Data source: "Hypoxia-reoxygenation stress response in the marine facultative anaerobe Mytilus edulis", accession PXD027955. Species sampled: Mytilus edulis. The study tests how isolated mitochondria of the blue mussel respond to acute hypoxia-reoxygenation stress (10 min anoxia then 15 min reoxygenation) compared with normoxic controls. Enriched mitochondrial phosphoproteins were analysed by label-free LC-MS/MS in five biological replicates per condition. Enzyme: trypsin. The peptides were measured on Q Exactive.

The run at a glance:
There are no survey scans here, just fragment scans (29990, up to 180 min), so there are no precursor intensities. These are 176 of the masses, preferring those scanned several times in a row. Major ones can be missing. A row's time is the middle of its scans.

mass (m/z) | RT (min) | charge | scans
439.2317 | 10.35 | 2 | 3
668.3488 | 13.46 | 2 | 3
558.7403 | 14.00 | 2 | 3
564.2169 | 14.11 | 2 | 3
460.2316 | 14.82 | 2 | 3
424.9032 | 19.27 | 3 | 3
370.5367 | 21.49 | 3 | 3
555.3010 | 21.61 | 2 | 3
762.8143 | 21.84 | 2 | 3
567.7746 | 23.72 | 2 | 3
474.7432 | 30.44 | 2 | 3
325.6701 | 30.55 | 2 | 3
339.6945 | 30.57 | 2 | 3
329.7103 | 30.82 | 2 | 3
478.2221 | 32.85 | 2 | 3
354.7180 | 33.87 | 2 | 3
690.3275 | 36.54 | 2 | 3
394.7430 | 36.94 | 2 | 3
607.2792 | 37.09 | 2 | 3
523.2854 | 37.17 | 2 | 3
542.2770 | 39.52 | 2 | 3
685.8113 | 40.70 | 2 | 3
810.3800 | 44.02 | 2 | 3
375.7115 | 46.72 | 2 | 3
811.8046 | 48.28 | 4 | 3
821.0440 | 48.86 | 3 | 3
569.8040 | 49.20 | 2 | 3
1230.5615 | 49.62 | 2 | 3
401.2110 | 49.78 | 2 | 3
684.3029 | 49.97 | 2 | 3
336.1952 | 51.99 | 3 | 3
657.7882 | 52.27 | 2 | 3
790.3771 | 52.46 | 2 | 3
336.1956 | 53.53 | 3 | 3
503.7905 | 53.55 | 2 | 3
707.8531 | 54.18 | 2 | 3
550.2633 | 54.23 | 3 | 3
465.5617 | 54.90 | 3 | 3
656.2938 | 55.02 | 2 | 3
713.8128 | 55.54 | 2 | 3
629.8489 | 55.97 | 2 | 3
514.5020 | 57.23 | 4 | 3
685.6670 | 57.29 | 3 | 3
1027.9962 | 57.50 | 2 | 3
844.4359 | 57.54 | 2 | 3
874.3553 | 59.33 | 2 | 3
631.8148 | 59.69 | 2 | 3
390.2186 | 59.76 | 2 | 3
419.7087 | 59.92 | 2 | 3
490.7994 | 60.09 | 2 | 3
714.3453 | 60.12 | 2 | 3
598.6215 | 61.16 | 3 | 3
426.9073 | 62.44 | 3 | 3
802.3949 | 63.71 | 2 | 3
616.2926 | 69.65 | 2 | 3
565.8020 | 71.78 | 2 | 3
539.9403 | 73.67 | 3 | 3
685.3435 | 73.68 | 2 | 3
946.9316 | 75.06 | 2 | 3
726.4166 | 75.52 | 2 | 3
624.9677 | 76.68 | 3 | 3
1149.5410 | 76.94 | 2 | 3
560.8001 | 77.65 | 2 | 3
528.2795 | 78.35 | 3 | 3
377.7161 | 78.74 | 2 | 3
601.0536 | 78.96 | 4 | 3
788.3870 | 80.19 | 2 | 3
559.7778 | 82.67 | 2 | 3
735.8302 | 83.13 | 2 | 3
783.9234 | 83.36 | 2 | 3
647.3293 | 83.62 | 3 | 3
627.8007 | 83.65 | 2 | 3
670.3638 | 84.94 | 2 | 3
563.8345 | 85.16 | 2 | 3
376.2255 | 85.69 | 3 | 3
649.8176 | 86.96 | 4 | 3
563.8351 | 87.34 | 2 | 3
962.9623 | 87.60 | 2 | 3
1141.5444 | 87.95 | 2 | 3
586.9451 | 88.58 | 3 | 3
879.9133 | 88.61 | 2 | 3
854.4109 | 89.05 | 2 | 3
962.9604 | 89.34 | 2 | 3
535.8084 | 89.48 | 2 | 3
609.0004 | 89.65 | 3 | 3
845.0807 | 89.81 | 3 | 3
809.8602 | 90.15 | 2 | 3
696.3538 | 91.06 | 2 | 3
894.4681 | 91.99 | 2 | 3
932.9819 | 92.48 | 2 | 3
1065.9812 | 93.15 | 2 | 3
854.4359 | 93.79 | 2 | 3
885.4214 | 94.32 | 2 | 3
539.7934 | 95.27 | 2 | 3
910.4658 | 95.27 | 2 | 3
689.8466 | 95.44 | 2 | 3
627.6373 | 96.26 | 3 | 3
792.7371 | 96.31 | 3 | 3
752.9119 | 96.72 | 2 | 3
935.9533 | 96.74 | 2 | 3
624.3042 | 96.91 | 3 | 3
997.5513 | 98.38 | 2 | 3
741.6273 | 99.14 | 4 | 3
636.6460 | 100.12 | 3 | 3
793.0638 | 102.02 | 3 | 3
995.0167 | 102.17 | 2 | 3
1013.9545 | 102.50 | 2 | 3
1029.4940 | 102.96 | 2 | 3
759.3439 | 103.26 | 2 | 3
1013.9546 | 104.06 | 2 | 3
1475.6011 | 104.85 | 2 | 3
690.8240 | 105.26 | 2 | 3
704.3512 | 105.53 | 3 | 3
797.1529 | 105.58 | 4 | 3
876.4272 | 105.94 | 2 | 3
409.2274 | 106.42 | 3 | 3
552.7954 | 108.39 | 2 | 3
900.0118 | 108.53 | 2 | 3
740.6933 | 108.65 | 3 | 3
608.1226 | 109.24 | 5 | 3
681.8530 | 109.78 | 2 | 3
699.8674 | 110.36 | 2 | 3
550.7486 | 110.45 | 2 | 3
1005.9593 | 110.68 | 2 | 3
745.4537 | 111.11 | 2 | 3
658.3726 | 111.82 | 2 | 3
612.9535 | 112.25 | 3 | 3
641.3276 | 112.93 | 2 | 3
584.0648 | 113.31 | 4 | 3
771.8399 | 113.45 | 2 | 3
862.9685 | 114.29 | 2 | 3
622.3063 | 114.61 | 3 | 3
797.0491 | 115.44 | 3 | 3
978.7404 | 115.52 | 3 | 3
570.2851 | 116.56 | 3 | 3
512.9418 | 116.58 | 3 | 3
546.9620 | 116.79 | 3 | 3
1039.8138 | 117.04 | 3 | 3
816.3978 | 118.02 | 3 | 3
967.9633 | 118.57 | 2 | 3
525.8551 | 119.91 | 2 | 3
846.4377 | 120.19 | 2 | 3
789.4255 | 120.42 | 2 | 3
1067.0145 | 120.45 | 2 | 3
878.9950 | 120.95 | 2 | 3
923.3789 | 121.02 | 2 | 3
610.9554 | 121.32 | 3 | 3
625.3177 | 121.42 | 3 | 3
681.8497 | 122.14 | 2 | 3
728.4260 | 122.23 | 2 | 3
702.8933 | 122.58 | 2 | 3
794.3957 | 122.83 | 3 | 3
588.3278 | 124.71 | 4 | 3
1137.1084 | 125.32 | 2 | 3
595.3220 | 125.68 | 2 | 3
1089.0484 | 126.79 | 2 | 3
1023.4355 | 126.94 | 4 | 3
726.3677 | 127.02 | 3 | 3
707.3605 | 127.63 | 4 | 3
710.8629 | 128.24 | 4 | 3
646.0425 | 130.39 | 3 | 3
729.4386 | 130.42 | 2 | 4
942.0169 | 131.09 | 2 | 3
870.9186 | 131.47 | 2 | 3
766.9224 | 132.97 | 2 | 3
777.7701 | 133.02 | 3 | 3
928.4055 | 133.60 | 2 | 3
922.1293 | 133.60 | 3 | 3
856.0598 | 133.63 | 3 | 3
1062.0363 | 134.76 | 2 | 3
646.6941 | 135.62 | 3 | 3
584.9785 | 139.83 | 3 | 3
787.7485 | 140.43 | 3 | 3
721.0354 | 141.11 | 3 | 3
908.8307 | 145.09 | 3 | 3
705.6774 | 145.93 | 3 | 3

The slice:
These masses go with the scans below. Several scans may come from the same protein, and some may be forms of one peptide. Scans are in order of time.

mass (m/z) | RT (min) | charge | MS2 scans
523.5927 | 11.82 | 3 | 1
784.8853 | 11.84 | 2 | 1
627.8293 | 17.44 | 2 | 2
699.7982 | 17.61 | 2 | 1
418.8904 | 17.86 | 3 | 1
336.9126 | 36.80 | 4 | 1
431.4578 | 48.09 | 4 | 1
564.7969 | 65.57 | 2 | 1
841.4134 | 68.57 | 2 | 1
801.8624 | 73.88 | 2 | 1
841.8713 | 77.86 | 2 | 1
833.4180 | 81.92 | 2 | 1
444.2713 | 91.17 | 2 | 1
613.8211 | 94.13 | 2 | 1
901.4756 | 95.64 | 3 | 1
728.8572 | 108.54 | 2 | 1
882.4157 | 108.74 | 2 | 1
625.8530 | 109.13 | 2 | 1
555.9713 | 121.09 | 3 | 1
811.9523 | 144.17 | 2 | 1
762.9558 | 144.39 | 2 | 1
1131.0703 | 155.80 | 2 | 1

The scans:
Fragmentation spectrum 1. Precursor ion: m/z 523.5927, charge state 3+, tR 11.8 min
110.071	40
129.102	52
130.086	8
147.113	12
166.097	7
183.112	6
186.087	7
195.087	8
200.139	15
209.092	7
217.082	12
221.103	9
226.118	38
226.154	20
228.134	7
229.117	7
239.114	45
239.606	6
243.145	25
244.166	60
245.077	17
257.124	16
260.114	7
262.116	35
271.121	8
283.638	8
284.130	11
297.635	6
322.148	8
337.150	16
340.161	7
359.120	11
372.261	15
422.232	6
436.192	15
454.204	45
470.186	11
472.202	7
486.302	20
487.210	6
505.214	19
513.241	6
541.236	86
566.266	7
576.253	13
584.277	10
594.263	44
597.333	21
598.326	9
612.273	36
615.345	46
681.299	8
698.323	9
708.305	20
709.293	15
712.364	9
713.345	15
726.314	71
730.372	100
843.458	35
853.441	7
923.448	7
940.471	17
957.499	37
Plausible peptides: {"HTTNSANLDENKPK": 0.99}
What each peak is:
110.071	40	imm. H
129.102	52	y1-H2O
130.086	8	y1-NH3
147.113	12	y1
166.097	7	?
183.112	6	?
186.087	7	int AN
195.087	8	?
200.139	15	int NL-CO
209.092	7	?
217.082	12	int DE-CO
221.103	9	b2-H2O
226.118	38	?
226.154	20	y2-H2O
228.134	7	int NL
229.117	7	int LD
239.114	45	b2
239.606	6	?
243.145	25	int NK
244.166	60	y2
245.077	17	int DE
257.124	16	?
260.114	7	?
262.116	35	b5-H2O++
271.121	8	b5++
283.638	8	?
284.130	11	?
297.635	6	b6-H2O++
322.148	8	b3-H2O
337.150	16	?
340.161	7	b3
359.120	11	int DEN
372.261	15	y3
422.232	6	y7++
436.192	15	b4-H2O
454.204	45	b4
470.186	11	?
472.202	7	int NLDE
486.302	20	y4
487.210	6	int DENK
505.214	19	?
513.241	6	a5
541.236	86	b5
566.266	7	?
576.253	13	?
584.277	10	a6
594.263	44	b6-H2O
597.333	21	y5-H2O
598.326	9	?
612.273	36	b6
615.345	46	y5
681.299	8	?
698.323	9	a7
708.305	20	b7-H2O
709.293	15	b7-NH3
712.364	9	y6-H2O
713.345	15	y6-NH3
726.314	71	b7
730.372	100	y6
843.458	35	y7
853.441	7	?
923.448	7	?
940.471	17	y8-NH3
957.499	37	y8

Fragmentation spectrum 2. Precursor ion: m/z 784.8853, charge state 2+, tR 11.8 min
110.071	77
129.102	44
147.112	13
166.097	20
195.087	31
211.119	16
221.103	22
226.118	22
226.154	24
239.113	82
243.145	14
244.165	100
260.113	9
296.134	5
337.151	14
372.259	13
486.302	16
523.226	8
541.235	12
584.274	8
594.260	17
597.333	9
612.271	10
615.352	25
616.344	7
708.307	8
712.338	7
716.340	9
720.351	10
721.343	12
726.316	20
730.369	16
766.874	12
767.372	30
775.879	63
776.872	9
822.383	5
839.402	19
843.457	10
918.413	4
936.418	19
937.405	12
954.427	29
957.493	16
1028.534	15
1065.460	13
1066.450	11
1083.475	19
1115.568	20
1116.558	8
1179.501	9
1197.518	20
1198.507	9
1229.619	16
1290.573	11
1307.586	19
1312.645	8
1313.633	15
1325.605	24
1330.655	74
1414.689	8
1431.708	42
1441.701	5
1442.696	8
The same neutral mass as scan 1, at another charge and at about the same time. Shared peaks include that scan's y1, y2, y3, y4, y5, y6, y7 and y8.
Plausible peptides: {"HTTNSANLDENKPK": 0.99}
What each peak is:
110.071	77	imm. H
129.102	44	y1-H2O
147.112	13	y1
166.097	20	?
195.087	31	?
211.119	16	a2
221.103	22	b2-H2O
226.118	22	?
226.154	24	y2-H2O
239.113	82	b2
243.145	14	int NK
244.165	100	y2
260.113	9	?
296.134	5	?
337.151	14	?
372.259	13	y3
486.302	16	y4
523.226	8	b5-H2O
541.235	12	b5
584.274	8	a6
594.260	17	b6-H2O
597.333	9	y5-H2O
612.271	10	b6
615.352	25	y5
616.344	7	?
708.307	8	b7-H2O
712.338	7	?
716.340	9	?
720.351	10	?
721.343	12	?
726.316	20	b7
730.369	16	y6
766.874	12	?
767.372	30	?
775.879	63	prec-H2O++
776.872	9	?
822.383	5	b8-NH3
839.402	19	b8
843.457	10	y7
918.413	4	?
936.418	19	b9-H2O
937.405	12	b9-NH3
954.427	29	b9
957.493	16	y8
1028.534	15	y9
1065.460	13	b10-H2O
1066.450	11	b10-NH3
1083.475	19	b10
1115.568	20	y10
1116.558	8	?
1179.501	9	b11-H2O
1197.518	20	b11
1198.507	9	?
1229.619	16	y11
1290.573	11	?
1307.586	19	b12-H2O
1312.645	8	y12-H2O
1313.633	15	y12-NH3
1325.605	24	b12
1330.655	74	y12
1414.689	8	y13-NH3
1431.708	42	y13
1441.701	5	?
1442.696	8	?

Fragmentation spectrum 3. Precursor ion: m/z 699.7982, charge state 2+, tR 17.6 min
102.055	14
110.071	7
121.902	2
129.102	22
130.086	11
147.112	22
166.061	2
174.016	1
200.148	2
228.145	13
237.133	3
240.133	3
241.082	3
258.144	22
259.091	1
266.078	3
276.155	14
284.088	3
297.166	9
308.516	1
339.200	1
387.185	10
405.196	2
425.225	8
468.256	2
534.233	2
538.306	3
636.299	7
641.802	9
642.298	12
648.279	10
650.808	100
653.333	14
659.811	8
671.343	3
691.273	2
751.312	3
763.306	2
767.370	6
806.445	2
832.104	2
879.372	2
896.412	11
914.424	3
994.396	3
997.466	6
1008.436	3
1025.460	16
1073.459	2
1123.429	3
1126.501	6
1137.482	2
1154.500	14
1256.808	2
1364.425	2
Plausible peptides: {"RAS[Phospho]QIDNEEEK": 0.98}
What each peak is:
102.055	14	imm. E
110.071	7	?
121.902	2	?
129.102	22	y1-H2O
130.086	11	y1-NH3
147.112	22	y1
166.061	2	?
174.016	1	?
200.148	2	a2
228.145	13	b2
237.133	3	?
240.133	3	?
241.082	3	int EE-H2O
258.144	22	y2-H2O
259.091	1	int EE
266.078	3	?
276.155	14	y2
284.088	3	?
297.166	9	b3-H3PO4
308.516	1	?
339.200	1	?
387.185	10	y3-H2O
405.196	2	y3
425.225	8	b4-H3PO4
468.256	2	?
534.233	2	y4
538.306	3	b5-H3PO4
636.299	7	?
641.802	9	?
642.298	12	?
648.279	10	y5
650.808	100	prec-H3PO4++
653.333	14	b6-H3PO4
659.811	8	?
671.343	3	?
691.273	2	?
751.312	3	b6
763.306	2	y6
767.370	6	b7-H3PO4
806.445	2	?
832.104	2	?
879.372	2	?
896.412	11	b8-H3PO4
914.424	3	?
994.396	3	b8
997.466	6	?
1008.436	3	?
1025.460	16	b9-H3PO4
1073.459	2	y9-H3PO4
1123.429	3	b9
1126.501	6	?
1137.482	2	?
1154.500	14	b10-H3PO4
1256.808	2	?
1364.425	2	?

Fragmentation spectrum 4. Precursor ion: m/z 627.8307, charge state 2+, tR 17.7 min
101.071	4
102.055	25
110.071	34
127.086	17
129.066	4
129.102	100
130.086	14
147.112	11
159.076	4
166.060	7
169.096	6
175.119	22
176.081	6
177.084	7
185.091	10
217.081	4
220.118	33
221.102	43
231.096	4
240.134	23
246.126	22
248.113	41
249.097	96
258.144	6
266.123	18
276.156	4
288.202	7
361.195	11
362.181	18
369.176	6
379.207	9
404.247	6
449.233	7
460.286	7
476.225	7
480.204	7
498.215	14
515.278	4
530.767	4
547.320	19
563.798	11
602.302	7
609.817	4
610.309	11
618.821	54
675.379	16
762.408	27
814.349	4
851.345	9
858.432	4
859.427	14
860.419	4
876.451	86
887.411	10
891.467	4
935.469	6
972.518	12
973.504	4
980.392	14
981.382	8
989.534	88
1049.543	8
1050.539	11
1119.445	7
Plausible peptides: {"QHLNSQSALTR": 0.98}
What each peak is:
101.071	4	a1
102.055	25	?
110.071	34	imm. H
127.086	17	?
129.066	4	?
129.102	100	?
130.086	14	?
147.112	11	?
159.076	4	int SA
166.060	7	?
169.096	6	?
175.119	22	y1
176.081	6	?
177.084	7	?
185.091	10	?
217.081	4	?
220.118	33	?
221.102	43	?
231.096	4	?
240.134	23	?
246.126	22	?
248.113	41	b2-H2O
249.097	96	b2-NH3
258.144	6	?
266.123	18	b2
276.156	4	?
288.202	7	?
361.195	11	b3-H2O
362.181	18	b3-NH3
369.176	6	?
379.207	9	b3
404.247	6	?
449.233	7	?
460.286	7	y4
476.225	7	b4-NH3
480.204	7	?
498.215	14	?
515.278	4	?
530.767	4	?
547.320	19	y5
563.798	11	y10++
602.302	7	?
609.817	4	?
610.309	11	?
618.821	54	prec-H2O++
675.379	16	y6
762.408	27	y7
814.349	4	?
851.345	9	?
858.432	4	y8-H2O
859.427	14	y8-NH3
860.419	4	?
876.451	86	y8
887.411	10	?
891.467	4	?
935.469	6	?
972.518	12	y9-NH3
973.504	4	?
980.392	14	?
981.382	8	?
989.534	88	y9
1049.543	8	?
1050.539	11	?
1119.445	7	?

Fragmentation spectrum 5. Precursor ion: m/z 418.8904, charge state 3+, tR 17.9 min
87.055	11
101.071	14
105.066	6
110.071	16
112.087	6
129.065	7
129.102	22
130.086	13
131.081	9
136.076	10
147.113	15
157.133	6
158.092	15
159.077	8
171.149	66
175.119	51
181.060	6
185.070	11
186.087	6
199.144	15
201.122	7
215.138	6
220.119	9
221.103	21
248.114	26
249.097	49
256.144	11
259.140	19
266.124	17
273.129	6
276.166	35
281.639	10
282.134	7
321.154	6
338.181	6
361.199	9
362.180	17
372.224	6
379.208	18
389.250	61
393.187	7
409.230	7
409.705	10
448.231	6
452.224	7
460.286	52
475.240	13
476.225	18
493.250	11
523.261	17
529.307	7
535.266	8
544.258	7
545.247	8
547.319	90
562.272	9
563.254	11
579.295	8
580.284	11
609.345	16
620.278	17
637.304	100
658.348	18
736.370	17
Same neutral mass as scan 4, at another charge and at about the same time. Shared peaks include scan 4's b2, b3, y1, y4 and y5.
Plausible peptides: {"QHLNSQSALTR": 0.99}
What each peak is:
87.055	11	imm. N
101.071	14	a1
105.066	6	?
110.071	16	imm. H
112.087	6	imm. R-NH3
129.065	7	?
129.102	22	?
130.086	13	?
131.081	9	int SA-CO
136.076	10	?
147.113	15	?
157.133	6	?
158.092	15	y1-NH3
159.077	8	int SA
171.149	66	?
175.119	51	y1
181.060	6	?
185.070	11	?
186.087	6	?
199.144	15	?
201.122	7	?
215.138	6	int LT
220.119	9	?
221.103	21	?
248.114	26	b2-H2O
249.097	49	b2-NH3
256.144	11	?
259.140	19	y2-NH3
266.124	17	b2
273.129	6	?
276.166	35	y2
281.639	10	b5-H2O++
282.134	7	b5-NH3++
321.154	6	?
338.181	6	?
361.199	9	b3-H2O
362.180	17	b3-NH3
372.224	6	y3-NH3
379.208	18	b3
389.250	61	y3
393.187	7	?
409.230	7	?
409.705	10	?
448.231	6	?
452.224	7	int HLNS
460.286	52	y4
475.240	13	b4-H2O
476.225	18	b4-NH3
493.250	11	b4
523.261	17	?
529.307	7	y5-H2O
535.266	8	?
544.258	7	?
545.247	8	?
547.319	90	y5
562.272	9	b5-H2O
563.254	11	b5-NH3
579.295	8	?
580.284	11	b5
609.345	16	?
620.278	17	?
637.304	100	?
658.348	18	y6-NH3
736.370	17	?

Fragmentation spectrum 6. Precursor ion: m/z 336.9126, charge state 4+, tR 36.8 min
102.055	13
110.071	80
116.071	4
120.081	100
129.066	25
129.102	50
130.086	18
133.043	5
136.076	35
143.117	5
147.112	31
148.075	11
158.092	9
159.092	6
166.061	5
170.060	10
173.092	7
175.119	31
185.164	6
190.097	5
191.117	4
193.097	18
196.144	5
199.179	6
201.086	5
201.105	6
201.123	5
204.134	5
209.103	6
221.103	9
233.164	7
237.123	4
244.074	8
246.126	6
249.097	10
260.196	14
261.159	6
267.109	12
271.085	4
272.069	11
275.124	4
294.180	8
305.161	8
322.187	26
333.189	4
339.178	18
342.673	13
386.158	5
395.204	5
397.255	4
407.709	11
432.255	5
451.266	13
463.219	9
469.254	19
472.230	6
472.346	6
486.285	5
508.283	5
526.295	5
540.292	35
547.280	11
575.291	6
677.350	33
Plausible peptides: {"QC[Carbamidomethyl]IEHHAFFR": 0.99}
What each peak is:
102.055	13	imm. E
110.071	80	imm. H
116.071	4	?
120.081	100	imm. F
129.066	25	?
129.102	50	?
130.086	18	?
133.043	5	imm. C(cam)
136.076	35	?
143.117	5	?
147.112	31	?
148.075	11	?
158.092	9	y1-NH3
159.092	6	?
166.061	5	?
170.060	10	?
173.092	7	?
175.119	31	y1
185.164	6	?
190.097	5	?
191.117	4	?
193.097	18	?
196.144	5	?
199.179	6	?
201.086	5	?
201.105	6	?
201.123	5	?
204.134	5	?
209.103	6	int HA
221.103	9	?
233.164	7	?
237.123	4	?
244.074	8	?
246.126	6	?
249.097	10	int EH-H2O
260.196	14	?
261.159	6	?
267.109	12	int EH
271.085	4	b2-H2O
272.069	11	b2-NH3
275.124	4	int HH
294.180	8	?
305.161	8	y2-NH3
322.187	26	y2
333.189	4	?
339.178	18	y5++
342.673	13	?
386.158	5	?
395.204	5	?
397.255	4	?
407.709	11	y6++
432.255	5	?
451.266	13	?
463.219	9	?
469.254	19	y3
472.230	6	y7++
472.346	6	?
486.285	5	?
508.283	5	?
526.295	5	?
540.292	35	y4
547.280	11	?
575.291	6	?
677.350	33	y5

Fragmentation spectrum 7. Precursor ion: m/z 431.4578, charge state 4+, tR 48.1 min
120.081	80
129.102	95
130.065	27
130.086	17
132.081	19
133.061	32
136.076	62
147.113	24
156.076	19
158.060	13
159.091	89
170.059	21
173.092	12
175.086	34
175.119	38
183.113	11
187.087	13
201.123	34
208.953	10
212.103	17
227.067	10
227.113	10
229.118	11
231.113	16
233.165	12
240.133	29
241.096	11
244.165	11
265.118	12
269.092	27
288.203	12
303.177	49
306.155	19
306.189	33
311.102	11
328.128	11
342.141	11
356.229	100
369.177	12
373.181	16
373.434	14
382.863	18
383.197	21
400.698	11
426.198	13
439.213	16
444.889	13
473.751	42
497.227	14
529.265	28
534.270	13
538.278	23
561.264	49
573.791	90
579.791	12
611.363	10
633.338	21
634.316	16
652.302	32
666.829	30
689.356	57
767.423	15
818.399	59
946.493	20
Plausible peptides: {"DQFWAEKEKEEQR": 0.99}
What each peak is:
120.081	80	imm. F
129.102	95	?
130.065	27	?
130.086	17	?
132.081	19	?
133.061	32	?
136.076	62	?
147.113	24	?
156.076	19	?
158.060	13	?
159.091	89	imm. W
170.059	21	?
173.092	12	?
175.086	34	?
175.119	38	y1
183.113	11	?
187.087	13	?
201.123	34	?
208.953	10	?
212.103	17	?
227.067	10	b2-NH3
227.113	10	?
229.118	11	?
231.113	16	?
233.165	12	?
240.133	29	?
241.096	11	?
244.165	11	?
265.118	12	?
269.092	27	?
288.203	12	?
303.177	49	y2
306.155	19	?
306.189	33	?
311.102	11	?
328.128	11	?
342.141	11	?
356.229	100	?
369.177	12	?
373.181	16	?
373.434	14	?
382.863	18	y9+++
383.197	21	y9+++ isotope
400.698	11	y6-H2O++
426.198	13	?
439.213	16	?
444.889	13	y10+++
473.751	42	y7++
497.227	14	?
529.265	28	y8-H2O++
534.270	13	?
538.278	23	?
561.264	49	y4
573.791	90	y9++
579.791	12	?
611.363	10	?
633.338	21	?
634.316	16	?
652.302	32	?
666.829	30	y10++
689.356	57	y5
767.423	15	?
818.399	59	y6
946.493	20	y7

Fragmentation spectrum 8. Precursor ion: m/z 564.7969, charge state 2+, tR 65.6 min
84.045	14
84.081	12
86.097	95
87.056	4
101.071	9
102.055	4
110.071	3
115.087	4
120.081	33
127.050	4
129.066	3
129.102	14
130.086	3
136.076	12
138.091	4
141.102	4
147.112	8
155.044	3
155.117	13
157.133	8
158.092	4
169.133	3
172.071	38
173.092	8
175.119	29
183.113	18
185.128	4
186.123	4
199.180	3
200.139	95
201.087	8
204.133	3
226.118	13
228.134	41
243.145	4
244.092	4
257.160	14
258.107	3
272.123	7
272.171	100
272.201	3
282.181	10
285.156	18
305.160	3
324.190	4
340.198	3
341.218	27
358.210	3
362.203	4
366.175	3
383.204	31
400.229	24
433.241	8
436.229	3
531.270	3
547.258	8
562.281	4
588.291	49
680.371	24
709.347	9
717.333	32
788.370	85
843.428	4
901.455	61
Plausible peptides: {"NLLAEGMPQR": 0.99}
What each peak is:
84.045	14	imm. E-H2O
84.081	12	?
86.097	95	imm. L/I
87.056	4	a1
101.071	9	imm. Q
102.055	4	imm. E
110.071	3	?
115.087	4	?
120.081	33	?
127.050	4	?
129.066	3	?
129.102	14	?
130.086	3	?
136.076	12	?
138.091	4	?
141.102	4	?
147.112	8	?
155.044	3	?
155.117	13	?
157.133	8	int LA-CO
158.092	4	y1-NH3
169.133	3	?
172.071	38	?
173.092	8	int AE-CO
175.119	29	y1
183.113	18	?
185.128	4	int LA
186.123	4	?
199.180	3	?
200.139	95	a2
201.087	8	int AE
204.133	3	?
226.118	13	int PQ
228.134	41	b2
243.145	4	?
244.092	4	?
257.160	14	?
258.107	3	int AEG
272.123	7	?
272.171	100	?
272.201	3	?
282.181	10	?
285.156	18	?
305.160	3	?
324.190	4	b3-NH3
340.198	3	?
341.218	27	b3
358.210	3	?
362.203	4	?
366.175	3	?
383.204	31	y3-NH3
400.229	24	y3
433.241	8	?
436.229	3	?
531.270	3	y4
547.258	8	?
562.281	4	?
588.291	49	y5
680.371	24	?
709.347	9	?
717.333	32	y6
788.370	85	y7
843.428	4	?
901.455	61	y8

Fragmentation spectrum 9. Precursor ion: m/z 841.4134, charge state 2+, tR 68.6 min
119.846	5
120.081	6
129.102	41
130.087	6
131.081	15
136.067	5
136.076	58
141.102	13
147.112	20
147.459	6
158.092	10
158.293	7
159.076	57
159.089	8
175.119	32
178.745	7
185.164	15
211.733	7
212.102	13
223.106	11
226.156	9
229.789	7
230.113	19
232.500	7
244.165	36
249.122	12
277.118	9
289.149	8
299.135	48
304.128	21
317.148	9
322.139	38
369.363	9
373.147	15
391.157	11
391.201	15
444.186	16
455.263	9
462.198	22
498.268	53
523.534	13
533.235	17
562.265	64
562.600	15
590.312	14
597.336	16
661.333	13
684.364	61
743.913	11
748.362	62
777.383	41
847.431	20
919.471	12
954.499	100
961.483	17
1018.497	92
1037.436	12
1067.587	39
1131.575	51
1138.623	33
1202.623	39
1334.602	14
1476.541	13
Plausible peptides: {"SAASYALGNVSVGNM[Oxidation]PK": 0.99}
What each peak is:
119.846	5	?
120.081	6	?
129.102	41	y1-H2O
130.087	6	y1-NH3
131.081	15	a2
136.067	5	?
136.076	58	imm. Y
141.102	13	?
147.112	20	y1
147.459	6	?
158.092	10	?
158.293	7	?
159.076	57	b2
159.089	8	?
175.119	32	?
178.745	7	?
185.164	15	?
211.733	7	?
212.102	13	b3-H2O
223.106	11	?
226.156	9	y2-H2O
229.789	7	?
230.113	19	b3
232.500	7	?
244.165	36	y2
249.122	12	?
277.118	9	?
289.149	8	a4
299.135	48	b4-H2O
304.128	21	int ASY-H2O
317.148	9	b4
322.139	38	int ASY
369.363	9	?
373.147	15	?
391.157	11	?
391.201	15	y3
444.186	16	?
455.263	9	?
462.198	22	b5-H2O
498.268	53	y5-CH4SO
523.534	13	?
533.235	17	b6-H2O
562.265	64	y5
562.600	15	?
590.312	14	?
597.336	16	y6-CH4SO
661.333	13	y6
684.364	61	y7-CH4SO
743.913	11	?
748.362	62	y7
777.383	41	?
847.431	20	y8
919.471	12	?
954.499	100	y10-CH4SO
961.483	17	y9
1018.497	92	y10
1037.436	12	?
1067.587	39	y11-CH4SO
1131.575	51	y11
1138.623	33	y12-CH4SO
1202.623	39	y12
1334.602	14	?
1476.541	13	?

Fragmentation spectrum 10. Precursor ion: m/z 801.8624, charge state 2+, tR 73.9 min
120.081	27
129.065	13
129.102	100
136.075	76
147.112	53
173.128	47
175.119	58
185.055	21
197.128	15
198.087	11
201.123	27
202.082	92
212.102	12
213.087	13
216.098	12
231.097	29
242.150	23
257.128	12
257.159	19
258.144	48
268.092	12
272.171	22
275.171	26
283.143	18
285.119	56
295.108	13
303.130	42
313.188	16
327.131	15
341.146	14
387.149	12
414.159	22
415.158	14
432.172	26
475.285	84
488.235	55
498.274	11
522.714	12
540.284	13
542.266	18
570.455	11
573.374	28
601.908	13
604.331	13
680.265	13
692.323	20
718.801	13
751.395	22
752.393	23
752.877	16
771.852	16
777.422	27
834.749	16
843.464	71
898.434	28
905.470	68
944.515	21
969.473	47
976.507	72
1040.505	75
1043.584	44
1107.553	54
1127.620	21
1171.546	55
Plausible peptides: {"SNTEMAAM[Oxidation]FESIQK": 0.99}
What each peak is:
120.081	27	imm. F
129.065	13	?
129.102	100	y1-H2O
136.075	76	?
147.112	53	y1
173.128	47	?
175.119	58	?
185.055	21	b2-NH3
197.128	15	?
198.087	11	?
201.123	27	?
202.082	92	b2
212.102	12	?
213.087	13	?
216.098	12	?
231.097	29	?
242.150	23	?
257.128	12	?
257.159	19	y2-H2O
258.144	48	y2-NH3
268.092	12	?
272.171	22	?
275.171	26	y2
283.143	18	?
285.119	56	b3-H2O
295.108	13	?
303.130	42	b3
313.188	16	?
327.131	15	?
341.146	14	?
387.149	12	?
414.159	22	b4-H2O
415.158	14	?
432.172	26	b4
475.285	84	y4
488.235	55	?
498.274	11	?
522.714	12	?
540.284	13	?
542.266	18	?
570.455	11	?
573.374	28	?
601.908	13	?
604.331	13	y5
680.265	13	?
692.323	20	y12-H2O++
718.801	13	?
751.395	22	y6
752.393	23	?
752.877	16	?
771.852	16	?
777.422	27	?
834.749	16	?
843.464	71	?
898.434	28	y7
905.470	68	y8-CH4SO
944.515	21	?
969.473	47	y8
976.507	72	y9-CH4SO
1040.505	75	y9
1043.584	44	?
1107.553	54	y10-CH4SO
1127.620	21	?
1171.546	55	y10
Probably mixed in: QLAVM[Oxidation]VTPGVSQSLR, charge 2, m/z 801.44; its peaks: y1 175.119, b2 242.150, b3 313.188, y8 843.464, y9 944.515, y10 1043.584

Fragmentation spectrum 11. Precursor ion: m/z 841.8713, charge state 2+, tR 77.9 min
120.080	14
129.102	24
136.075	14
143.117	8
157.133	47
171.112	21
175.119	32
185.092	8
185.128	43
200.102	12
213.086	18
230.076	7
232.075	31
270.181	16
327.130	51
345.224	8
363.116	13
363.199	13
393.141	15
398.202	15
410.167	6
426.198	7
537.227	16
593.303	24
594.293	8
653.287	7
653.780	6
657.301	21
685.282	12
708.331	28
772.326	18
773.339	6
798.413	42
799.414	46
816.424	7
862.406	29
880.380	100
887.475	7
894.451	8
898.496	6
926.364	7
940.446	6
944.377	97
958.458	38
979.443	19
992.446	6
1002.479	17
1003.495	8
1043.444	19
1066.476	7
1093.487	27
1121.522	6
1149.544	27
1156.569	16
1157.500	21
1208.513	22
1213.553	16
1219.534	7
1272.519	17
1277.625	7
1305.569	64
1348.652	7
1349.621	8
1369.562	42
Plausible peptides: {"ALEPDNVGDDFM[Oxidation]TSR": 0.99}
What each peak is:
120.080	14	imm. F
129.102	24	?
136.075	14	?
143.117	8	?
157.133	47	a2
171.112	21	?
175.119	32	y1
185.092	8	?
185.128	43	b2
200.102	12	?
213.086	18	?
230.076	7	?
232.075	31	?
270.181	16	?
327.130	51	int PDN
345.224	8	?
363.116	13	?
363.199	13	y3
393.141	15	?
398.202	15	?
410.167	6	?
426.198	7	int PDNV
537.227	16	?
593.303	24	y5-CH4SO
594.293	8	?
653.287	7	y12-CH4SO++
653.780	6	?
657.301	21	y5
685.282	12	y12++
708.331	28	y6-CH4SO
772.326	18	y6
773.339	6	?
798.413	42	?
799.414	46	?
816.424	7	?
862.406	29	?
880.380	100	y8-CH4SO
887.475	7	?
894.451	8	?
898.496	6	?
926.364	7	y8-H2O
940.446	6	?
944.377	97	y8
958.458	38	?
979.443	19	y9-CH4SO
992.446	6	?
1002.479	17	?
1003.495	8	?
1043.444	19	y9
1066.476	7	?
1093.487	27	y10-CH4SO
1121.522	6	?
1149.544	27	?
1156.569	16	?
1157.500	21	y10
1208.513	22	y11-CH4SO
1213.553	16	?
1219.534	7	?
1272.519	17	y11
1277.625	7	?
1305.569	64	y12-CH4SO
1348.652	7	?
1349.621	8	?
1369.562	42	y12

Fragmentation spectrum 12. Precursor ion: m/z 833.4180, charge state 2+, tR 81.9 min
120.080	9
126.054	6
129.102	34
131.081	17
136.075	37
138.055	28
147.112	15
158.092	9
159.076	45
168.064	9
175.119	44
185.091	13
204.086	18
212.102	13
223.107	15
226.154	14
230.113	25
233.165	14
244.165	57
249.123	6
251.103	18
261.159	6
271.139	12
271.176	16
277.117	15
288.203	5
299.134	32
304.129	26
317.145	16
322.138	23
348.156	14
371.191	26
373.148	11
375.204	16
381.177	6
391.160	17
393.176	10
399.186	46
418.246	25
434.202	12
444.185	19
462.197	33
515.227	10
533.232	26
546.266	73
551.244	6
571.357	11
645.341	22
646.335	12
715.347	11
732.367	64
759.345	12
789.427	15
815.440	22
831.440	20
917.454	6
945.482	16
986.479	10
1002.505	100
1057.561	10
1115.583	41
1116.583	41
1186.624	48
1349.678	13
Compared with scan 9, the neutral mass is about 15.99 Da lighter. Shared peaks include that scan's b2, b3, b4, y1 and y2. Shifted by that mass: scan 9's y3 to 375.204, y5 to 546.266, y6 to 645.341, y7 to 732.367, y8 to 831.440.
Plausible peptides: {"SAASYALGNVSVGNMPK": 0.99}
What each peak is:
120.080	9	?
126.054	6	?
129.102	34	y1-H2O
131.081	17	a2
136.075	37	imm. Y
138.055	28	?
147.112	15	y1
158.092	9	?
159.076	45	b2
168.064	9	?
175.119	44	?
185.091	13	?
204.086	18	?
212.102	13	b3-H2O
223.107	15	int SY-CO
226.154	14	y2-H2O
230.113	25	b3
233.165	14	?
244.165	57	y2
249.123	6	?
251.103	18	int SY
261.159	6	?
271.139	12	int GNV
271.176	16	?
277.117	15	?
288.203	5	?
299.134	32	b4-H2O
304.129	26	int ASY-H2O
317.145	16	b4
322.138	23	int ASY
348.156	14	?
371.191	26	?
373.148	11	?
375.204	16	y3
381.177	6	?
391.160	17	?
393.176	10	int AASY
399.186	46	?
418.246	25	?
434.202	12	?
444.185	19	?
462.197	33	b5-H2O
515.227	10	?
533.232	26	b6-H2O
546.266	73	y5
551.244	6	b6
571.357	11	?
645.341	22	y6
646.335	12	?
715.347	11	y7-NH3
732.367	64	y7
759.345	12	?
789.427	15	?
815.440	22	?
831.440	20	y8
917.454	6	?
945.482	16	y9
986.479	10	?
1002.505	100	y10
1057.561	10	?
1115.583	41	y11
1116.583	41	y11 isotope
1186.624	48	y12
1349.678	13	y13

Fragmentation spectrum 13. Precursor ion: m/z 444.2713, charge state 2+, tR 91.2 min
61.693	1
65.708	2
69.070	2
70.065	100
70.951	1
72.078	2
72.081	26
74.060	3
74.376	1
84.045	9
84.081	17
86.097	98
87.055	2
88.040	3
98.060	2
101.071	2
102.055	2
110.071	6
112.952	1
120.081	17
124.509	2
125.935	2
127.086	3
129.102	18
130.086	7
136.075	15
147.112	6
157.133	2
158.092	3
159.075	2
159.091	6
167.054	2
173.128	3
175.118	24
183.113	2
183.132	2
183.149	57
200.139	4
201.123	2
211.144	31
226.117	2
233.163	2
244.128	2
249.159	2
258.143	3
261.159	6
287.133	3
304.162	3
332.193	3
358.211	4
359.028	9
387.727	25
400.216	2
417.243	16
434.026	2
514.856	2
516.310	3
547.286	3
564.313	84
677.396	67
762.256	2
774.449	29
Plausible peptides: {"LPIFLER": 0.80, "LPLFLER": 0.15}
What each peak is (top candidate):
61.693	1	?
65.708	2	?
69.070	2	?
70.065	100	imm. P
70.951	1	?
72.078	2	?
72.081	26	?
74.060	3	?
74.376	1	?
84.045	9	imm. E-H2O
84.081	17	?
86.097	98	imm. L/I
87.055	2	?
88.040	3	?
98.060	2	?
101.071	2	?
102.055	2	imm. E
110.071	6	?
112.952	1	?
120.081	17	imm. F
124.509	2	?
125.935	2	?
127.086	3	?
129.102	18	?
130.086	7	?
136.075	15	?
147.112	6	?
157.133	2	?
158.092	3	y1-NH3
159.075	2	?
159.091	6	?
167.054	2	?
173.128	3	?
175.118	24	y1
183.113	2	?
183.132	2	?
183.149	57	a2
200.139	4	?
201.123	2	?
211.144	31	b2
226.117	2	?
233.163	2	int IF-CO
244.128	2	?
249.159	2	?
258.143	3	?
261.159	6	int IF
287.133	3	y2-NH3
304.162	3	y2
332.193	3	?
358.211	4	int PIF
359.028	9	?
387.727	25	y6++
400.216	2	y3-NH3
417.243	16	y3
434.026	2	?
514.856	2	?
516.310	3	?
547.286	3	y4-NH3
564.313	84	y4
677.396	67	y5
762.256	2	?
774.449	29	y6

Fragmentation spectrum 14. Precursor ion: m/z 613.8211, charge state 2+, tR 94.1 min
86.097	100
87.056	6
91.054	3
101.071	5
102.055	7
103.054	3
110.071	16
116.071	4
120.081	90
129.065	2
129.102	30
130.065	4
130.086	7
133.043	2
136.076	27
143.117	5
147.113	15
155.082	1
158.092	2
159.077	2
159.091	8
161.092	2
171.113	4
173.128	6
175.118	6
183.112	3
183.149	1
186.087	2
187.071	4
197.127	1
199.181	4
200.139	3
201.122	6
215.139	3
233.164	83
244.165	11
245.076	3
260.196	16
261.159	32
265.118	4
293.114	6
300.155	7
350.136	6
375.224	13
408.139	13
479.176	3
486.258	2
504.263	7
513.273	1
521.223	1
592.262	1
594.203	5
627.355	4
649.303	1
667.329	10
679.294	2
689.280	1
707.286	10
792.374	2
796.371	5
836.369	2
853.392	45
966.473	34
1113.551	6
Plausible peptides: {"LFIGEYEDLK": 0.99}
What each peak is:
86.097	100	imm. L/I
87.056	6	?
91.054	3	?
101.071	5	?
102.055	7	imm. E
103.054	3	?
110.071	16	?
116.071	4	?
120.081	90	imm. F
129.065	2	?
129.102	30	y1-H2O
130.065	4	?
130.086	7	y1-NH3
133.043	2	?
136.076	27	imm. Y
143.117	5	int IG-CO
147.113	15	y1
155.082	1	?
158.092	2	?
159.077	2	int GE-CO
159.091	8	?
161.092	2	?
171.113	4	int IG
173.128	6	?
175.118	6	?
183.112	3	?
183.149	1	?
186.087	2	?
187.071	4	int GE
197.127	1	?
199.181	4	?
200.139	3	?
201.122	6	?
215.139	3	?
233.164	83	a2
244.165	11	?
245.076	3	int ED
260.196	16	y2
261.159	32	b2
265.118	4	int EY-CO
293.114	6	int EY
300.155	7	int IGE
350.136	6	int GEY
375.224	13	y3
408.139	13	int YED
479.176	3	int GEYE
486.258	2	y4-H2O
504.263	7	y4
513.273	1	?
521.223	1	int YEDL
592.262	1	?
594.203	5	?
627.355	4	?
649.303	1	?
667.329	10	y5
679.294	2	?
689.280	1	?
707.286	10	?
792.374	2	?
796.371	5	y6
836.369	2	y7-NH3
853.392	45	y7
966.473	34	y8
1113.551	6	y9

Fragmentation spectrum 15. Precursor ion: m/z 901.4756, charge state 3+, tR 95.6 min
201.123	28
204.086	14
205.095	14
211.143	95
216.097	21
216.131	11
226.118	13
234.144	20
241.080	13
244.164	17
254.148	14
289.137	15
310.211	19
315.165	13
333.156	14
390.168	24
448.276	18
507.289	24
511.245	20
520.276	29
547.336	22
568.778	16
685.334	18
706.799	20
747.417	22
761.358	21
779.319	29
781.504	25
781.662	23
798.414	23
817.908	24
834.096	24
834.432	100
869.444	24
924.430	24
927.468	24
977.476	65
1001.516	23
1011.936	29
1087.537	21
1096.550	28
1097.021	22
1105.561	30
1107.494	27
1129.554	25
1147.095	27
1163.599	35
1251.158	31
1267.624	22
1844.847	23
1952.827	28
Plausible peptides: {"TVPLVNTVKDWDVQKDDAEVTLSK at M+2": 0.80, "TVPLVN[Deamidated]TVKDWDVQKDDAEVTLSK at M+1": 0.05}
What each peak is (top candidate):
201.123	28	b2
204.086	14	?
205.095	14	?
211.143	95	?
216.097	21	?
216.131	11	y2-H2O
226.118	13	?
234.144	20	y2
241.080	13	?
244.164	17	?
254.148	14	?
289.137	15	?
310.211	19	?
315.165	13	?
333.156	14	?
390.168	24	?
448.276	18	y4
507.289	24	?
511.245	20	?
520.276	29	?
547.336	22	y5
568.778	16	?
685.334	18	?
706.799	20	?
747.417	22	y7
761.358	21	?
779.319	29	?
781.504	25	?
781.662	23	?
798.414	23	b14++
817.908	24	?
834.096	24	y22+++
834.432	100	y22+++ isotope
869.444	24	?
924.430	24	?
927.468	24	?
977.476	65	y9
1001.516	23	?
1011.936	29	?
1087.537	21	y19-NH3++
1096.550	28	?
1097.021	22	?
1105.561	30	y10
1107.494	27	?
1129.554	25	?
1147.095	27	?
1163.599	35	?
1251.158	31	?
1267.624	22	?
1844.847	23	?
1952.827	28	?

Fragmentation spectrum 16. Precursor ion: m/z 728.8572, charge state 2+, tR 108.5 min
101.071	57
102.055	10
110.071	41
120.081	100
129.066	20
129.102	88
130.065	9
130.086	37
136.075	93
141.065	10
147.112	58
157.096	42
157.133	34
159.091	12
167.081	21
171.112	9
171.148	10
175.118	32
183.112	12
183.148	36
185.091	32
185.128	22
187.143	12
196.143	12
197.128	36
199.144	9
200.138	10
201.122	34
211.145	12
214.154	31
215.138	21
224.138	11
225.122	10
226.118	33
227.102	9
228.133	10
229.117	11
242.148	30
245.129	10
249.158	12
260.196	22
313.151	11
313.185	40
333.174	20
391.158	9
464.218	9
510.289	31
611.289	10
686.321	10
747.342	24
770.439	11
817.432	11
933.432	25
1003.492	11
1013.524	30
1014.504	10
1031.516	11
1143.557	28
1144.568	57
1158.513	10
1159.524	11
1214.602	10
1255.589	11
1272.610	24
Plausible peptides: {"SPQMNEFLSYIK": 0.90}
What each peak is:
101.071	57	imm. Q
102.055	10	imm. E
110.071	41	?
120.081	100	imm. F
129.066	20	?
129.102	88	y1-H2O
130.065	9	?
130.086	37	y1-NH3
136.075	93	imm. Y
141.065	10	?
147.112	58	y1
157.096	42	a2
157.133	34	?
159.091	12	?
167.081	21	b2-H2O
171.112	9	?
171.148	10	?
175.118	32	?
183.112	12	?
183.148	36	?
185.091	32	b2
185.128	22	?
187.143	12	?
196.143	12	?
197.128	36	?
199.144	9	?
200.138	10	?
201.122	34	?
211.145	12	?
214.154	31	?
215.138	21	?
224.138	11	?
225.122	10	?
226.118	33	?
227.102	9	?
228.133	10	?
229.117	11	?
242.148	30	?
245.129	10	?
249.158	12	?
260.196	22	y2
313.151	11	b3
313.185	40	?
333.174	20	?
391.158	9	int NEF
464.218	9	?
510.289	31	y4
611.289	10	?
686.321	10	?
747.342	24	?
770.439	11	y6
817.432	11	?
933.432	25	?
1003.492	11	?
1013.524	30	y8
1014.504	10	?
1031.516	11	?
1143.557	28	?
1144.568	57	y9
1158.513	10	?
1159.524	11	?
1214.602	10	?
1255.589	11	y10-NH3
1272.610	24	y10

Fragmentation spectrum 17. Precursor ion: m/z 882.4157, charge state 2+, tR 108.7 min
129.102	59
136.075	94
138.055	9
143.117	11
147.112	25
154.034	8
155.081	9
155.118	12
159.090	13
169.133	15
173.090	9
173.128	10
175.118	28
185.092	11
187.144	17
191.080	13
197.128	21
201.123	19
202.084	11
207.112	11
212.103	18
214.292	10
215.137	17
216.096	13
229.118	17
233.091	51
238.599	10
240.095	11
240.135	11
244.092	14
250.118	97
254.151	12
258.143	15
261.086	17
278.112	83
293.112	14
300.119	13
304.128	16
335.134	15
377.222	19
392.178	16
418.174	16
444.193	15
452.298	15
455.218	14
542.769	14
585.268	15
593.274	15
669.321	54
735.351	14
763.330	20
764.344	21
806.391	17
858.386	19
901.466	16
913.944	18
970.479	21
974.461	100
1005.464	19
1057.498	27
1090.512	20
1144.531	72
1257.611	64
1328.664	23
Plausible peptides: {"NYGTALSSGMIYEVMK": 0.90}
What each peak is:
129.102	59	y1-H2O
136.075	94	imm. Y
138.055	9	?
143.117	11	?
147.112	25	y1
154.034	8	?
155.081	9	int TA-H2O
155.118	12	?
159.090	13	?
169.133	15	?
173.090	9	int TA
173.128	10	int LS-CO
175.118	28	?
185.092	11	?
187.144	17	?
191.080	13	?
197.128	21	?
201.123	19	int LS
202.084	11	?
207.112	11	?
212.103	18	?
214.292	10	?
215.137	17	?
216.096	13	?
229.118	17	int EV
233.091	51	?
238.599	10	?
240.095	11	?
240.135	11	?
244.092	14	?
250.118	97	a2
254.151	12	?
258.143	15	?
261.086	17	b2-NH3
278.112	83	b2
293.112	14	int YE
300.119	13	?
304.128	16	?
335.134	15	b3
377.222	19	y3
392.178	16	int YEV
418.174	16	b4-H2O
444.193	15	?
452.298	15	?
455.218	14	?
542.769	14	?
585.268	15	?
593.274	15	?
669.321	54	y5
735.351	14	y14-NH3++
763.330	20	?
764.344	21	?
806.391	17	?
858.386	19	?
901.466	16	?
913.944	18	?
970.479	21	y8
974.461	100	?
1005.464	19	?
1057.498	27	y9
1090.512	20	?
1144.531	72	y10
1257.611	64	y11
1328.664	23	y12

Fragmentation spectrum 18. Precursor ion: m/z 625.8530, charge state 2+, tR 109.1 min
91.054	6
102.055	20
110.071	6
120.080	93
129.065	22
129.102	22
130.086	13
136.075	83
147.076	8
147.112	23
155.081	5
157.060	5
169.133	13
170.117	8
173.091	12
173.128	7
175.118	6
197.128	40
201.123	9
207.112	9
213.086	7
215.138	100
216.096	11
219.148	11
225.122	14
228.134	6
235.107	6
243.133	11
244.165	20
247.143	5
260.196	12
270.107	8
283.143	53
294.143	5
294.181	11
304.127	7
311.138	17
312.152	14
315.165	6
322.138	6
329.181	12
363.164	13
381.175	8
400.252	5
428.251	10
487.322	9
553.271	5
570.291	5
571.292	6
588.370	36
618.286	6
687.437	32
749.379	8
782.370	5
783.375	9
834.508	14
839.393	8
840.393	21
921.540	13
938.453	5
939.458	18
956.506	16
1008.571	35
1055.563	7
Plausible peptides: {"EISSFVTNIIK": 0.99}
What each peak is:
91.054	6	?
102.055	20	a1
110.071	6	?
120.080	93	imm. F
129.065	22	?
129.102	22	y1-H2O
130.086	13	y1-NH3
136.075	83	?
147.076	8	?
147.112	23	y1
155.081	5	?
157.060	5	?
169.133	13	?
170.117	8	?
173.091	12	?
173.128	7	int IS-CO
175.118	6	?
197.128	40	?
201.123	9	int IS
207.112	9	int SF-CO
213.086	7	?
215.138	100	a2
216.096	11	int TN
219.148	11	int FV-CO
225.122	14	b2-H2O
228.134	6	int NI
235.107	6	int SF
243.133	11	b2
244.165	20	?
247.143	5	int FV
260.196	12	y2
270.107	8	?
283.143	53	?
294.143	5	?
294.181	11	?
304.127	7	int SSF-H2O
311.138	17	?
312.152	14	b3-H2O
315.165	6	int VTN
322.138	6	int SSF
329.181	12	int TNI
363.164	13	?
381.175	8	?
400.252	5	?
428.251	10	int VTNI
487.322	9	y4
553.271	5	?
570.291	5	?
571.292	6	?
588.370	36	y5
618.286	6	?
687.437	32	y6
749.379	8	?
782.370	5	?
783.375	9	?
834.508	14	y7
839.393	8	?
840.393	21	?
921.540	13	y8
938.453	5	?
939.458	18	?
956.506	16	?
1008.571	35	y9
1055.563	7	?

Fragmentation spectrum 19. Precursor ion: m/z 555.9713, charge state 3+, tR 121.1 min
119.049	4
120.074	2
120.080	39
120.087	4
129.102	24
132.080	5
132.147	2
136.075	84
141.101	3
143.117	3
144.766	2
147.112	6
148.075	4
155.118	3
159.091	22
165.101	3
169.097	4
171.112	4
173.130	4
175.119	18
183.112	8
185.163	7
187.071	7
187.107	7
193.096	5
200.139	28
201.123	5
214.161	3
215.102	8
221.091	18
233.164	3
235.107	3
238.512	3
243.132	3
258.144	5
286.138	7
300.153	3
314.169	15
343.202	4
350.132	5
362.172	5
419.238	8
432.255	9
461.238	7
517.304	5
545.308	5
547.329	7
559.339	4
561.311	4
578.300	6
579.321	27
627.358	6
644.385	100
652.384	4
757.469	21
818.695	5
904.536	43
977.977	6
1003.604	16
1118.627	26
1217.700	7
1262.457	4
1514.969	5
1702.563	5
Plausible peptides: {"YGEVVDVFIPKPFR": 0.99}
What each peak is:
119.049	4	?
120.074	2	?
120.080	39	imm. F
120.087	4	?
129.102	24	?
132.080	5	?
132.147	2	?
136.075	84	imm. Y
141.101	3	?
143.117	3	?
144.766	2	?
147.112	6	?
148.075	4	?
155.118	3	?
159.091	22	?
165.101	3	?
169.097	4	?
171.112	4	?
173.130	4	?
175.119	18	y1
183.112	8	?
185.163	7	?
187.071	7	int GE
187.107	7	int VD-CO
193.096	5	a2
200.139	28	?
201.123	5	?
214.161	3	?
215.102	8	int VD
221.091	18	b2
233.164	3	?
235.107	3	?
238.512	3	?
243.132	3	?
258.144	5	?
286.138	7	int GEV
300.153	3	?
314.169	15	int VVD
343.202	4	?
350.132	5	b3
362.172	5	int DVF
419.238	8	y3
432.255	9	?
461.238	7	int VDVF
517.304	5	?
545.308	5	?
547.329	7	y4
559.339	4	?
561.311	4	?
578.300	6	?
579.321	27	?
627.358	6	y5-NH3
644.385	100	y5
652.384	4	?
757.469	21	y6
818.695	5	?
904.536	43	y7
977.977	6	?
1003.604	16	y8
1118.627	26	y9
1217.700	7	y10
1262.457	4	?
1514.969	5	?
1702.563	5	?

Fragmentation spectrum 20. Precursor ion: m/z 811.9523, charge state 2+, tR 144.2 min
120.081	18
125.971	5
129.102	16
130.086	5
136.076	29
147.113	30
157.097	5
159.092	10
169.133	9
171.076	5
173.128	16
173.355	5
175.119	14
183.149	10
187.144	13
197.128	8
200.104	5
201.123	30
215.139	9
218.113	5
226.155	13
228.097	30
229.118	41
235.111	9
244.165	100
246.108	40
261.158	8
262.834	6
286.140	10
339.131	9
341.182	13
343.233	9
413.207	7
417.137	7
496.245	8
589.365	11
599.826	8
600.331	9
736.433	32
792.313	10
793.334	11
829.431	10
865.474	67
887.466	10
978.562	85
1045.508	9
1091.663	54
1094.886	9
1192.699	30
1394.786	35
Plausible peptides: {"VETTTLIEFITTVR": 0.99}
What each peak is:
120.081	18	imm. F
125.971	5	?
129.102	16	?
130.086	5	?
136.076	29	?
147.113	30	?
157.097	5	?
159.092	10	?
169.133	9	?
171.076	5	?
173.128	16	?
173.355	5	?
175.119	14	y1
183.149	10	?
187.144	13	int TL-CO
197.128	8	int TL-H2O
200.104	5	?
201.123	30	a2
215.139	9	int TL
218.113	5	?
226.155	13	?
228.097	30	?
229.118	41	b2
235.111	9	?
244.165	100	?
246.108	40	?
261.158	8	int FI
262.834	6	?
286.140	10	?
339.131	9	?
341.182	13	?
343.233	9	?
413.207	7	b4-H2O
417.137	7	?
496.245	8	?
589.365	11	y5
599.826	8	?
600.331	9	?
736.433	32	y6
792.313	10	?
793.334	11	?
829.431	10	?
865.474	67	y7
887.466	10	b8
978.562	85	y8
1045.508	9	?
1091.663	54	?
1094.886	9	?
1192.699	30	y10
1394.786	35	y12

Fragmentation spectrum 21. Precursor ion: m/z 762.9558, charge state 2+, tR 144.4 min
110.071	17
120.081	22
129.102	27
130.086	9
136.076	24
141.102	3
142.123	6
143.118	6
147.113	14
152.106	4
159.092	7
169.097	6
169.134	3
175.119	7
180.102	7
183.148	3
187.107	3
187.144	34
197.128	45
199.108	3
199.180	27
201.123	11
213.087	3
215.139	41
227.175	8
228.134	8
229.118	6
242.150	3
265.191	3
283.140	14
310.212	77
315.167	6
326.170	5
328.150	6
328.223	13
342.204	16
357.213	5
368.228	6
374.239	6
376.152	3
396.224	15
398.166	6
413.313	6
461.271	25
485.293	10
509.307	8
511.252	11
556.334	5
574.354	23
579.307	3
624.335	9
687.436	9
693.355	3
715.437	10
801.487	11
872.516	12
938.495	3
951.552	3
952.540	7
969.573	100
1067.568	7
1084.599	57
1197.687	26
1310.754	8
Plausible peptides: {"LTLIDPANLLSNLK": 0.99}
What each peak is:
110.071	17	?
120.081	22	?
129.102	27	y1-H2O
130.086	9	y1-NH3
136.076	24	?
141.102	3	int PA-CO
142.123	6	?
143.118	6	?
147.113	14	y1
152.106	4	?
159.092	7	?
169.097	6	int PA
169.134	3	?
175.119	7	?
180.102	7	?
183.148	3	?
187.107	3	?
187.144	34	a2
197.128	45	b2-H2O
199.108	3	?
199.180	27	int LI-CO
201.123	11	int LS
213.087	3	int DP
215.139	41	b2
227.175	8	int LI
228.134	8	int NL
229.118	6	int ID
242.150	3	?
265.191	3	?
283.140	14	int PAN
310.212	77	b3-H2O
315.167	6	int LSN
326.170	5	int IDP
328.150	6	?
328.223	13	b3
342.204	16	int LID
357.213	5	y3-NH3
368.228	6	?
374.239	6	y3
376.152	3	?
396.224	15	int PANL
398.166	6	int DPAN
413.313	6	?
461.271	25	y4
485.293	10	y9++
509.307	8	int PANLL
511.252	11	?
556.334	5	b5
574.354	23	y5
579.307	3	?
624.335	9	?
687.436	9	y6
693.355	3	?
715.437	10	?
801.487	11	y7
872.516	12	y8
938.495	3	?
951.552	3	b9
952.540	7	y9-NH3
969.573	100	y9
1067.568	7	y10-NH3
1084.599	57	y10
1197.687	26	y11
1310.754	8	?

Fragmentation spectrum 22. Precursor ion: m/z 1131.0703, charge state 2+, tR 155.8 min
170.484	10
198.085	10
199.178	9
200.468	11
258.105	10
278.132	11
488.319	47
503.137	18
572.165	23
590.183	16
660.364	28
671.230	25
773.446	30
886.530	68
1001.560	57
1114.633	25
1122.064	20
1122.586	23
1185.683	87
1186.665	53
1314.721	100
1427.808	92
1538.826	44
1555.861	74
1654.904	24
Plausible peptides: {"QEDM[Oxidation]SVQLEALDILGDLLSR": 0.99}
What each peak is:
170.484	10	?
198.085	10	?
199.178	9	?
200.468	11	?
258.105	10	b2
278.132	11	?
488.319	47	y4
503.137	18	b4-NH3
572.165	23	?
590.183	16	b5-NH3
660.364	28	y6
671.230	25	?
773.446	30	y7
886.530	68	y8
1001.560	57	y9
1114.633	25	y10
1122.064	20	prec-H2O++
1122.586	23	?
1185.683	87	y11
1186.665	53	?
1314.721	100	y12
1427.808	92	y13
1538.826	44	y14-NH3
1555.861	74	y14
1654.904	24	?

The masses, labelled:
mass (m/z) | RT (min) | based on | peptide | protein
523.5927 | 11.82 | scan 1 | HTTNSANLDENKPK | protein-tyrosine-phosphatase (A0A8S3VEM1)
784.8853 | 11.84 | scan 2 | HTTNSANLDENKPK | protein-tyrosine-phosphatase (A0A8S3VEM1)
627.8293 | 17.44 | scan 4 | QHLNSQSALTR | CAND1 (A0A8S3TDR3)
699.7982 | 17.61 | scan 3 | RAS[Phospho]QIDNEEEK | DBNL (A0A8S3VMV7)
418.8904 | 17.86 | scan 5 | QHLNSQSALTR | CAND1 (A0A8S3TDR3)
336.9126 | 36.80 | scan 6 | QC[Carbamidomethyl]IEHHAFFR | FARP2 (A0A8S3SGU1)
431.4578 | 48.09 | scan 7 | DQFWAEKEKEEQR | DBNL (A0A8S3VMV7)
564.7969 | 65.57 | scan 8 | NLLAEGMPQR | DBNL (A0A8S3VMV7)
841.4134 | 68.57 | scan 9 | SAASYALGNVSVGNM[Oxidation]PK | CAND1 (A0A8S3TDR3)
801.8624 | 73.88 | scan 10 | SNTEMAAM[Oxidation]FESIQK | CAND1 (A0A8S3TDR3)
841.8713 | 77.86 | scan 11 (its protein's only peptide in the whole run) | ALEPDNVGDDFM[Oxidation]TSR | DNA polymerase subunit gamma-1 (A0A8S3SMI3) (rests on one peptide)
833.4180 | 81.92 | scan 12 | SAASYALGNVSVGNMPK | CAND1 (A0A8S3TDR3)
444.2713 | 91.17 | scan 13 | LPIFLER (I or L uncertain) | CAND1 (A0A8S3TDR3)
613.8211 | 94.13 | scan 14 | LFIGEYEDLK | protein-tyrosine-phosphatase (A0A8S3VEM1)
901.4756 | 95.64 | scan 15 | TVPLVNTVKDWDVQKDDAEVTLSK at M+2 (uncertain) | Uncharacterized protein (A0A8S3QWV2)
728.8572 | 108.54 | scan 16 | SPQMNEFLSYIK | CAND1 (A0A8S3TDR3)
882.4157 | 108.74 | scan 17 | NYGTALSSGMIYEVMK | CAND1 (A0A8S3TDR3)
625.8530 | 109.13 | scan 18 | EISSFVTNIIK | CAND1 (A0A8S3TDR3)
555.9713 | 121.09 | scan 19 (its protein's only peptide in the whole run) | YGEVVDVFIPKPFR | TAR DNA-binding protein 43 (A0A8S3UXX5) (rests on one peptide)
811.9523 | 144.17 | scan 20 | VETTTLIEFITTVR | protein-tyrosine-phosphatase (A0A8S3VEM1)
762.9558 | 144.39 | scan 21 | LTLIDPANLLSNLK | CAND1 (A0A8S3TDR3)
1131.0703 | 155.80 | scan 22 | QEDM[Oxidation]SVQLEALDILGDLLSR | CAND1 (A0A8S3TDR3)

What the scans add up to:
- Scans 1, 2, 14 and 20: 3 peptides of protein-tyrosine-phosphatase (MEDL_67683, A0A8S3VEM1). These scans cover residues 835-844, 850-863 and 1007-1020 of its 1117 residues.
- Scans 3, 7 and 8: 3 peptides of DBNL (MEDL_67704, A0A8S3VMV7). These scans cover residues 209-221, 254-264 and 423-432 of its 548 residues.
- Scans 4, 5, 9, 10, 12, 13, 16, 17, 18, 21 and 22: 9 peptides of CAND1 (MEDL_44298, A0A8S3TDR3). These scans cover residues 143-162, 287-297, 609-615, 677-692, 877-893, 966-990 and 1200-1225 of its 1240 residues.